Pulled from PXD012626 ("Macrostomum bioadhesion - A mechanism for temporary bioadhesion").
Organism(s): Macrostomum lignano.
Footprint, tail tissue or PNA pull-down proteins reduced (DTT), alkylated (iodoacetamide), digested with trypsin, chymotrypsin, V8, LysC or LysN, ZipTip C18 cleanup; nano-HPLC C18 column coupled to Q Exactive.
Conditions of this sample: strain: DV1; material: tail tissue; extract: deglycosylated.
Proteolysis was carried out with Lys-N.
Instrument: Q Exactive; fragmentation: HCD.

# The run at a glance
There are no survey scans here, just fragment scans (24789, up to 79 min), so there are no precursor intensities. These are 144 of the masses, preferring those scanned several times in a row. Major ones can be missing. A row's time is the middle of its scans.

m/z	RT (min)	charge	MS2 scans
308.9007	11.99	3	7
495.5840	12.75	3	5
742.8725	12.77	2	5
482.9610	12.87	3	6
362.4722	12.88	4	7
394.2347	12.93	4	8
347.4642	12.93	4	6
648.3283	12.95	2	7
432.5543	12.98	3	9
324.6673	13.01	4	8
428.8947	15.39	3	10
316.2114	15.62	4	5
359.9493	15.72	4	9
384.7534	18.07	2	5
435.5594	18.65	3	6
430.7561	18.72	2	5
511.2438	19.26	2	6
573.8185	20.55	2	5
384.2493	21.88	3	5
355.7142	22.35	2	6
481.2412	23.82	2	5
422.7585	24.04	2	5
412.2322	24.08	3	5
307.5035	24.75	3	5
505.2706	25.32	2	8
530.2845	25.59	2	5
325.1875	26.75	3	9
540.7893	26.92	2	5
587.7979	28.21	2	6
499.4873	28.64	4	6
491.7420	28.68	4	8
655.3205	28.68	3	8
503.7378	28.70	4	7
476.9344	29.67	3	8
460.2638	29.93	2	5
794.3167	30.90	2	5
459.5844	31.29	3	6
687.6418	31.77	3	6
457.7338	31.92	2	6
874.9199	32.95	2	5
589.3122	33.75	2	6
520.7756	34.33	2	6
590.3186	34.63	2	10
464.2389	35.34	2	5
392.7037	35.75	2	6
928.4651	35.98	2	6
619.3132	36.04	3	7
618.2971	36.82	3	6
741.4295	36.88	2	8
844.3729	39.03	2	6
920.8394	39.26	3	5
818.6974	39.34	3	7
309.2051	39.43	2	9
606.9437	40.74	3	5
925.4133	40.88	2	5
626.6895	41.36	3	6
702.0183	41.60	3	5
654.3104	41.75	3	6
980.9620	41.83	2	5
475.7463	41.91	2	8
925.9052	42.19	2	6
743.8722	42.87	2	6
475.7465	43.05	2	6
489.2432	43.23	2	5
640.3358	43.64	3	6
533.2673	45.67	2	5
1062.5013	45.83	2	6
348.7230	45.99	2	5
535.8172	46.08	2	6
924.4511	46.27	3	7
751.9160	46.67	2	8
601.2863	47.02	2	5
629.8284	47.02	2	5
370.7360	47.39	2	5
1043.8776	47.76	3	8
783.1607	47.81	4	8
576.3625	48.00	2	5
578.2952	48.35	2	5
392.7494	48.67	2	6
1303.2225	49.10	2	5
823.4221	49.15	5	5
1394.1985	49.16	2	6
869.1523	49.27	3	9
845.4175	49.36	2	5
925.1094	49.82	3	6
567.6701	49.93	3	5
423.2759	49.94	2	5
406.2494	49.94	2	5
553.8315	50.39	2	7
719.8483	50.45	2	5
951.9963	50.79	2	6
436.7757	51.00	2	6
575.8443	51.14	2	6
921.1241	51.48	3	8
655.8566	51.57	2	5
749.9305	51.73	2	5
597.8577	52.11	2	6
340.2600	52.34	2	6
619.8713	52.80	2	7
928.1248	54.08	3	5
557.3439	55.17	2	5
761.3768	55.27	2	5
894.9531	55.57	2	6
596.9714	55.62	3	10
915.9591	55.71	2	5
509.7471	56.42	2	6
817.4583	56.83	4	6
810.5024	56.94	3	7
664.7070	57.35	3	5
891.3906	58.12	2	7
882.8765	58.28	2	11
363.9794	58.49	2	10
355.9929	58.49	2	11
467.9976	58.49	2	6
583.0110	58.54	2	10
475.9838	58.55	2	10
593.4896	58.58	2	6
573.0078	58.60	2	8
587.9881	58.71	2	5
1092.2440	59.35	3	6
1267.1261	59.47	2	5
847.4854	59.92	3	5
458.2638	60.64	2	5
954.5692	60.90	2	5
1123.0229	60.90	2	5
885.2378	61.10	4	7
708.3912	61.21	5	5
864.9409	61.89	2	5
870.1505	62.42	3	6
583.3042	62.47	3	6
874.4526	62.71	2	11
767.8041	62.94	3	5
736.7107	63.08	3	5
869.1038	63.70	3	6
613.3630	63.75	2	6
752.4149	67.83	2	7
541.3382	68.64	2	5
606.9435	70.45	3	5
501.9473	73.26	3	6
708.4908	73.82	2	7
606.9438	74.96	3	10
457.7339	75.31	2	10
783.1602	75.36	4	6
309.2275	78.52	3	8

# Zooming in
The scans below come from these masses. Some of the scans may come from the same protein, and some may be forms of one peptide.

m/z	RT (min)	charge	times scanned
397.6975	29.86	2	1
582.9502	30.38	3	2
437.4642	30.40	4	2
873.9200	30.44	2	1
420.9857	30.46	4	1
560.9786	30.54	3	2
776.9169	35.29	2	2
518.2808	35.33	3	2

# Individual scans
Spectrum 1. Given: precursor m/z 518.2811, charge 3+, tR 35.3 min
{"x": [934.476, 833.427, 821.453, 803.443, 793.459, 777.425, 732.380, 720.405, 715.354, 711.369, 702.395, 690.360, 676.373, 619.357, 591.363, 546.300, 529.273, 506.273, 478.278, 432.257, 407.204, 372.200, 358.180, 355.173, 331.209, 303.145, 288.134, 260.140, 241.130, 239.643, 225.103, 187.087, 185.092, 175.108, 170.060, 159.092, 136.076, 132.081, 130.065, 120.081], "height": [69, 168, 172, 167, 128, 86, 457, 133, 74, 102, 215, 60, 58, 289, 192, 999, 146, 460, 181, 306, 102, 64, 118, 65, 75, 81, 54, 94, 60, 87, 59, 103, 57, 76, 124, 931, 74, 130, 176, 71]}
Best hit: YRSVITTWNTRVG, probability 99%
Peak identities: 136.076 Y immonium; 159.092 W immonium; 175.108 y2; 260.140 internal-TW-CO; 288.134 internal-TW; 303.145 b2-NH3; 331.209 y3; 358.180 y6-NH3++; 372.200 internal-NTR; 407.204 b3; 432.257 y4; 478.278 a4; 506.273 b4; 529.273 y5-NH3; 546.300 y5; 591.363 a5; 619.357 b5; 702.395 b6-H2O; 715.354 y6-NH3; 720.405 b6; 732.380 y6; 793.459 a7; 803.443 b7-H2O; 821.453 b7; 833.427 y7; 934.476 y8

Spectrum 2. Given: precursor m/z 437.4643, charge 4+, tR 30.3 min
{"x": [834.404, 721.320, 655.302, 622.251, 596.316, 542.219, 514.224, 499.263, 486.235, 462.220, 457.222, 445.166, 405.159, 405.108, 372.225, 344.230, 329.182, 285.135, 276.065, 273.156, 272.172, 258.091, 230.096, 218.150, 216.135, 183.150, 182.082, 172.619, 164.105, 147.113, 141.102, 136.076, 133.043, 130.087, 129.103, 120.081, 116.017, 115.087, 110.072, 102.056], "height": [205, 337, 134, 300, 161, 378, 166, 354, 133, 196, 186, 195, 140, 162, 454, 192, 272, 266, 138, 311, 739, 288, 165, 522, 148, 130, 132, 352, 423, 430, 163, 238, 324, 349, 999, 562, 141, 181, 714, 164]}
Best hit: KSGVPC[Carbamidomethyl]FHIVC[Carbamidomethyl]DEAK, probability 99%
Peak identities: 102.056 E immonium; 110.072 H immonium; 120.081 F immonium; 129.103 y1-H2O; 130.087 y1-NH3; 133.043 C(cam) immonium; 147.113 y1; 216.135 b2; 218.150 y2; 230.096 internal-PC[Carbamidomethyl]-CO; 258.091 internal-PC[Carbamidomethyl]; 273.156 b3; 276.065 internal-C[Carbamidomethyl]D; 285.135 internal-FH; 329.182 y3-H2O; 344.230 a4; 372.225 b4; 405.108 internal-C[Carbamidomethyl]DE; 405.159 internal-PC[Carbamidomethyl]F; 445.166 internal-C[Carbamidomethyl]FH; 457.222 b8++; 462.220 y4; 486.235 y8++; 542.219 internal-PC[Carbamidomethyl]FH; 622.251 y5; 655.302 internal-PC[Carbamidomethyl]FHI; 721.320 y6; 834.404 y7

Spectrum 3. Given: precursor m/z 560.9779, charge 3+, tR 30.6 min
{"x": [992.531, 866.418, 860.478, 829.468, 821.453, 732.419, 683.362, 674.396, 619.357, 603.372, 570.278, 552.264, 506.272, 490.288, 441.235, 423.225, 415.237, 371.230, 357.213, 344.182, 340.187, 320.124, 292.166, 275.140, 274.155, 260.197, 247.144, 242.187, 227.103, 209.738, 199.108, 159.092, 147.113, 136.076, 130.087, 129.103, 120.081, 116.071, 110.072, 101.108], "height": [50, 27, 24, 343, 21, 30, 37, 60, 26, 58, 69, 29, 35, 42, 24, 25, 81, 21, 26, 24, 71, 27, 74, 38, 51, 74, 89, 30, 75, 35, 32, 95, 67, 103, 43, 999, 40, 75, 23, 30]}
Relative to scan 1, this peptide measures about 128.09 Da heavier. The peaks in common include scan 1's b4, b5 and b7. Moved by the same mass: scan 1's y5 to 674.396 (y6 here), y6 to 860.478 (y7 here).
Best hit: YRSVITTWNTRVGK, probability 90%
Peak identities: 101.108 K immonium; 129.103 y1-H2O; 130.087 y1-NH3; 136.076 Y immonium; 147.113 y1; 159.092 W immonium; 506.272 b4; 619.357 b5; 674.396 y6; 821.453 b7; 860.478 y7

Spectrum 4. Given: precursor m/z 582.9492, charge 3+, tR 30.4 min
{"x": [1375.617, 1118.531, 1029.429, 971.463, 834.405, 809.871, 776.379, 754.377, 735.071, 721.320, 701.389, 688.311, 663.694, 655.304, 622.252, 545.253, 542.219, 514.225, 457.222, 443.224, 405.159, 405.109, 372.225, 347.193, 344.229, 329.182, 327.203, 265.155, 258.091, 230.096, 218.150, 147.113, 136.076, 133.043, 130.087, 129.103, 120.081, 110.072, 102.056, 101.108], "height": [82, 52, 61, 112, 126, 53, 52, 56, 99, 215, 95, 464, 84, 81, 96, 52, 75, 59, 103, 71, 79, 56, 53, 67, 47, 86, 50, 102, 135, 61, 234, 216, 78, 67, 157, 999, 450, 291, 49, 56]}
The same neutral mass as scan 2, in a different charge state and at about the same time. Shared peaks include that scan's b4, b8++, y1, y2, y5, y6 and y7.
Best hit: KSGVPC[Carbamidomethyl]FHIVC[Carbamidomethyl]DEAK, probability 99%
Peak identities: 101.108 a1; 102.056 E immonium; 110.072 H immonium; 120.081 F immonium; 129.103 y1-H2O; 130.087 y1-NH3; 133.043 C(cam) immonium; 147.113 y1; 218.150 y2; 230.096 internal-PC[Carbamidomethyl]-CO; 258.091 internal-PC[Carbamidomethyl]; 329.182 y3-H2O; 344.229 a4; 347.193 y3; 372.225 b4; 405.109 internal-C[Carbamidomethyl]DE; 405.159 internal-PC[Carbamidomethyl]F; 457.222 b8++; 542.219 internal-PC[Carbamidomethyl]FH; 622.252 y5; 655.304 internal-PC[Carbamidomethyl]FHI; 688.311 y11++; 721.320 y6; 754.377 internal-PC[Carbamidomethyl]FHIV; 776.379 b7; 809.871 y14++; 834.405 y7; 971.463 y8; 1118.531 y9; 1375.617 y11

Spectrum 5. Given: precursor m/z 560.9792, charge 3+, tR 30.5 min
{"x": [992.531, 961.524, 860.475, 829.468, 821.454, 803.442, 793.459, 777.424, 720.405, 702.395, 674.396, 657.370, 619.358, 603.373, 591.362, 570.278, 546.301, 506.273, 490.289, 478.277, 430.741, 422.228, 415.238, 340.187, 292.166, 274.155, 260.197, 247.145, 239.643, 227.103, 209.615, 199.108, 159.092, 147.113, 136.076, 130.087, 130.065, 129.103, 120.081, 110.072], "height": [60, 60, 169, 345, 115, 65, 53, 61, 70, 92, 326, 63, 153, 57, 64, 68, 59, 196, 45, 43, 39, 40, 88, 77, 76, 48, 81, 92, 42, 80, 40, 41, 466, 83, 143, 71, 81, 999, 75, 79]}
The same precursor as scan 3 and at about the same time. Recurring here: that scan's b4, b5, b7, y1, y6 and y7.
Best hit: YRSVITTWNTRVGK, probability 90%
Peak identities: 129.103 y1-H2O; 130.087 y1-NH3; 136.076 Y immonium; 147.113 y1; 159.092 W immonium; 422.228 y7-NH3++; 430.741 y7++; 478.277 a4; 506.273 b4; 591.362 a5; 619.358 b5; 657.370 y6-NH3; 674.396 y6; 702.395 b6-H2O; 720.405 b6; 793.459 a7; 803.442 b7-H2O; 821.454 b7; 860.475 y7; 961.524 y8

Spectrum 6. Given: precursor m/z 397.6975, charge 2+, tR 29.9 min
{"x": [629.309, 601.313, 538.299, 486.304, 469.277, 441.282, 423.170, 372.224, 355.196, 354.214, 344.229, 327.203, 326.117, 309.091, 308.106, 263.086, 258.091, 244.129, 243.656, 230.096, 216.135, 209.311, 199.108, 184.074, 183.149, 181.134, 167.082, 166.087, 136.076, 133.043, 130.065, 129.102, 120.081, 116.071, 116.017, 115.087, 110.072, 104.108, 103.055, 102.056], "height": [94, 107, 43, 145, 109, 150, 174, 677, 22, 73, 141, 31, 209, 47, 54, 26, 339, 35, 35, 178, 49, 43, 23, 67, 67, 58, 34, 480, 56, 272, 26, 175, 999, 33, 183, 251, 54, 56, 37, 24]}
Compared with scan 4, the neutral mass is about 952.45 Da lighter. The peaks in common include scan 4's b4. Shifted by that mass: that scan's y9 to 166.087 (y1 here), y11 to 423.170 (y3 here).
Best hit: KSGVPC[Carbamidomethyl]F, probability 98%
Peak identities: 120.081 F immonium; 133.043 C(cam) immonium; 166.087 y1; 199.108 b2-NH3; 216.135 b2; 230.096 internal-PC[Carbamidomethyl]-CO; 244.129 internal-SGV; 258.091 internal-PC[Carbamidomethyl]; 308.106 y2-H2O; 326.117 y2; 344.229 a4; 354.214 b4-H2O; 355.196 b4-NH3; 372.224 b4; 423.170 y3; 441.282 a5; 469.277 b5; 601.313 a6; 629.309 b6

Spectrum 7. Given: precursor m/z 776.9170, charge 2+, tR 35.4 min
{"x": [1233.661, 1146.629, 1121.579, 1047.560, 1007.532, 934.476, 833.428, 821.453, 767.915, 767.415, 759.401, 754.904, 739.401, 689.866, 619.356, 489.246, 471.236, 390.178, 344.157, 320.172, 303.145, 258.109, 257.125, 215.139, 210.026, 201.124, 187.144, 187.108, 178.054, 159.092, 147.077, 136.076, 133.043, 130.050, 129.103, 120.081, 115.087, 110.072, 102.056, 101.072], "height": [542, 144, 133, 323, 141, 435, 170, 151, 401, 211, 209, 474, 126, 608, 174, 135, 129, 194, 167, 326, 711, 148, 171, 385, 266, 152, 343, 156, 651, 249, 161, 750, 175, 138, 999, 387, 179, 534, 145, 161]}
The same neutral mass as scan 1, at another charge and at about the same time. Recurring here: that scan's b5, b7, y7 and y8.
Best hit: YRSVITTWNTRVG, probability 99%
Peak identities: 136.076 Y immonium; 159.092 W immonium; 187.108 internal-SV; 187.144 internal-IT-CO; 215.139 internal-IT; 303.145 b2-NH3; 320.172 b2; 390.178 b3-NH3; 489.246 b4-NH3; 619.356 b5; 689.866 b11++; 739.401 b12++; 767.915 precursor-H2O++; 821.453 b7; 833.428 y7; 934.476 y8; 1007.532 b8; 1047.560 y9; 1121.579 b9; 1146.629 y10; 1233.661 y11

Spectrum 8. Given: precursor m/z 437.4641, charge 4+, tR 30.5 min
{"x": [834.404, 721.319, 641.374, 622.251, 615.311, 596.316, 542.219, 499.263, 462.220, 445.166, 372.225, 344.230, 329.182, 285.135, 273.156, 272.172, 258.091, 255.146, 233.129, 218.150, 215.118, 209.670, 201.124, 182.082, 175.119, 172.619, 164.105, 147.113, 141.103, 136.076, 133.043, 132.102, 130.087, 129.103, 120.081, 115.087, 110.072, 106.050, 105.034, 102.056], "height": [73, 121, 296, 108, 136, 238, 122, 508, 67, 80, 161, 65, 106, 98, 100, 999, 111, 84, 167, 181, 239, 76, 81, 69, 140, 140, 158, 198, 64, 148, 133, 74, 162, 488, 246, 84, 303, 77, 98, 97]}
The same precursor as scan 2 and at about the same time. Shared peaks include scan 2's b3, b4, y1, y2, y4, y5, y6 and y7.
Best hit: KSGVPC[Carbamidomethyl]FHIVC[Carbamidomethyl]DEAK, probability 99%
Peak identities: 102.056 E immonium; 110.072 H immonium; 120.081 F immonium; 129.103 y1-H2O; 130.087 y1-NH3; 133.043 C(cam) immonium; 147.113 y1; 201.124 y2-NH3; 218.150 y2; 255.146 b3-H2O; 273.156 b3; 329.182 y3-H2O; 344.230 a4; 372.225 b4; 445.166 internal-C[Carbamidomethyl]FH; 462.220 y4; 542.219 internal-PC[Carbamidomethyl]FH; 622.251 y5; 721.319 y6; 834.404 y7

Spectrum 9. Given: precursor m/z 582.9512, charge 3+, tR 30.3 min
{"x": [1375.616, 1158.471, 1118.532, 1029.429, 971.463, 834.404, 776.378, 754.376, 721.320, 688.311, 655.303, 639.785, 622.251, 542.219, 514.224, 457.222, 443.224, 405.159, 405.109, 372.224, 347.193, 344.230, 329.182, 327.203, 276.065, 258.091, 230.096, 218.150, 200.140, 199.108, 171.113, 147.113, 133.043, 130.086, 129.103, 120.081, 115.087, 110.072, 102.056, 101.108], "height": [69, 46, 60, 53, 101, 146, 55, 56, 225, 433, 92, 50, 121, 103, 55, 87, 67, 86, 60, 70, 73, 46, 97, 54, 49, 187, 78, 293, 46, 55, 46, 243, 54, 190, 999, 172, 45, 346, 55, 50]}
Same neutral mass as scan 2, at another charge and at about the same time. Recurring here: scan 2's b4, b8++, y1, y2, y5, y6 and y7.
Best hit: KSGVPC[Carbamidomethyl]FHIVC[Carbamidomethyl]DEAK, probability 99%
Peak identities: 101.108 a1; 102.056 E immonium; 110.072 H immonium; 120.081 F immonium; 129.103 y1-H2O; 130.086 y1-NH3; 133.043 C(cam) immonium; 147.113 y1; 199.108 b2-NH3; 200.140 y2-H2O; 218.150 y2; 230.096 internal-PC[Carbamidomethyl]-CO; 258.091 internal-PC[Carbamidomethyl]; 276.065 internal-C[Carbamidomethyl]D; 329.182 y3-H2O; 344.230 a4; 347.193 y3; 372.224 b4; 405.109 internal-C[Carbamidomethyl]DE; 405.159 internal-PC[Carbamidomethyl]F; 457.222 b8++; 542.219 internal-PC[Carbamidomethyl]FH; 622.251 y5; 639.785 y10++; 655.303 internal-PC[Carbamidomethyl]FHI; 688.311 y11++; 721.320 y6; 754.376 internal-PC[Carbamidomethyl]FHIV; 776.378 b7; 834.404 y7; 971.463 y8; 1118.532 y9; 1375.616 y11

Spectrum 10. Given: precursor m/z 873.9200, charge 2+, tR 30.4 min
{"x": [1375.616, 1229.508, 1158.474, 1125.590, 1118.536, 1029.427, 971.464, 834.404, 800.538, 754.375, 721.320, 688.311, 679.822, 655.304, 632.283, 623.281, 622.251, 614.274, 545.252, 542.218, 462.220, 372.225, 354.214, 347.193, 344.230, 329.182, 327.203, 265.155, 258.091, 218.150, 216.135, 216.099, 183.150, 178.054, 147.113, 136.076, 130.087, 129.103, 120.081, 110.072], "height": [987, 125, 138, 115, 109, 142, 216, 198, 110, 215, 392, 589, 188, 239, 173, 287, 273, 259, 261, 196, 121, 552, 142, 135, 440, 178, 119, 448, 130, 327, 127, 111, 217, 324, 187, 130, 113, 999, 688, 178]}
The same neutral mass as scan 4, at another charge and at about the same time. Shared peaks include that scan's y3, y5, y6, y7, y8, y9, y11 and y11++.
Best hit: KSGVPC[Carbamidomethyl]FHIVC[Carbamidomethyl]DEAK, probability 99%
Peak identities: 110.072 H immonium; 120.081 F immonium; 129.103 y1-H2O; 130.087 y1-NH3; 147.113 y1; 216.135 b2; 218.150 y2; 258.091 internal-PC[Carbamidomethyl]; 329.182 y3-H2O; 344.230 a4; 347.193 y3; 354.214 b4-H2O; 372.225 b4; 462.220 y4; 542.218 internal-PC[Carbamidomethyl]FH; 622.251 y5; 655.304 internal-PC[Carbamidomethyl]FHI; 688.311 y11++; 721.320 y6; 754.375 internal-PC[Carbamidomethyl]FHIV; 834.404 y7; 971.464 y8; 1118.536 y9; 1125.590 b10; 1375.616 y11

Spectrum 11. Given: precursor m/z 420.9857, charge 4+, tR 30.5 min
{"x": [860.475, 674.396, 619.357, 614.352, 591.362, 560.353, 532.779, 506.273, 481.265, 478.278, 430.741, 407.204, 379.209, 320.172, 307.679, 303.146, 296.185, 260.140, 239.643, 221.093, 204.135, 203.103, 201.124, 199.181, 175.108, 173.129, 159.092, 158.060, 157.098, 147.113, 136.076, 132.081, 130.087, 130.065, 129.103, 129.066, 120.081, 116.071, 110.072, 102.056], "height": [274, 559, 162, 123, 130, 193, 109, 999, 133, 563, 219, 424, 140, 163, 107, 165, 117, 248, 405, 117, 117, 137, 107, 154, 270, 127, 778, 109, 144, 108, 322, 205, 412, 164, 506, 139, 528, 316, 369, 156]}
Same neutral mass as scan 3, in a different charge state and at about the same time. Shared peaks include scan 3's b4, b5, y1, y6 and y7.
Best hit: YRSVITTWNTRVGK, probability 99%
Peak identities: 129.103 y1-H2O; 130.087 y1-NH3; 136.076 Y immonium; 147.113 y1; 157.098 internal-VG; 159.092 W immonium; 175.108 internal-TT-CO; 203.103 internal-TT; 204.135 y2; 303.146 b2-NH3; 320.172 b2; 379.209 a3; 407.204 b3; 430.741 y7++; 478.278 a4; 481.265 y8++; 506.273 b4; 560.353 y5; 591.362 a5; 619.357 b5; 674.396 y6; 860.475 y7

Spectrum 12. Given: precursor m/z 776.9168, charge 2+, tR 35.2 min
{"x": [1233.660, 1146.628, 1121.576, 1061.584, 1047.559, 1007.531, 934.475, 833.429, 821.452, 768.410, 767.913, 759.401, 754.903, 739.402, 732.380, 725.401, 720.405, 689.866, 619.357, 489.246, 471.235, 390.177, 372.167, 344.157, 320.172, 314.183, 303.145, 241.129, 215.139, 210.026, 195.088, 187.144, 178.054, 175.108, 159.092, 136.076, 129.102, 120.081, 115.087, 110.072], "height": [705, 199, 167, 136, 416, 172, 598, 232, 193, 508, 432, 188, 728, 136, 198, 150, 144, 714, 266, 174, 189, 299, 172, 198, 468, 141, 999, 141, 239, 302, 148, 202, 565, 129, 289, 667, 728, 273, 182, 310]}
Same precursor as scan 7 and at about the same time. The peaks in common include that scan's b9, b11++, b12++, y7, y8, y9, y10 and y11.
Best hit: YRSVITTWNTRVG, probability 99%
Peak identities: 136.076 Y immonium; 159.092 W immonium; 175.108 y2; 187.144 internal-IT-CO; 215.139 internal-IT; 303.145 b2-NH3; 314.183 y3-NH3; 320.172 b2; 390.177 b3-NH3; 489.246 b4-NH3; 619.357 b5; 689.866 b11++; 720.405 b6; 732.380 y6; 739.402 b12++; 767.913 precursor-H2O++; 768.410 precursor-NH3++; 821.452 b7; 833.429 y7; 934.475 y8; 1007.531 b8; 1047.559 y9; 1121.576 b9; 1146.628 y10; 1233.660 y11

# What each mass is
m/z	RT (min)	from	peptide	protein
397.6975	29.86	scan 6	KSGVPC[Carbamidomethyl]F	VWFA domain-containing protein (A0A1I8JFZ9)
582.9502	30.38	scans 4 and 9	KSGVPC[Carbamidomethyl]FHIVC[Carbamidomethyl]DEAK	VWFA domain-containing protein (A0A1I8JFZ9)
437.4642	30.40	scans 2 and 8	KSGVPC[Carbamidomethyl]FHIVC[Carbamidomethyl]DEAK	VWFA domain-containing protein (A0A1I8JFZ9)
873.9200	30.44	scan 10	KSGVPC[Carbamidomethyl]FHIVC[Carbamidomethyl]DEAK	VWFA domain-containing protein (A0A1I8JFZ9)
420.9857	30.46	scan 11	YRSVITTWNTRVGK	VWFA domain-containing protein (A0A1I8JFZ9)
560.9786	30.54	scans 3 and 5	YRSVITTWNTRVGK	VWFA domain-containing protein (A0A1I8JFZ9)
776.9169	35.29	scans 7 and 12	YRSVITTWNTRVG	VWFA domain-containing protein (A0A1I8JFZ9)
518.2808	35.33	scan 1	YRSVITTWNTRVG	VWFA domain-containing protein (A0A1I8JFZ9)

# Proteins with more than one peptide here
- Scans 1, 2, 3, 4, 5, 6, 7, 8, 9, 10, 11 and 12: 4 peptides of VWFA domain-containing protein (A0A1I8JFZ9). These scans cover residues 1076-1090 and 1103-1116 of its 5061 residues.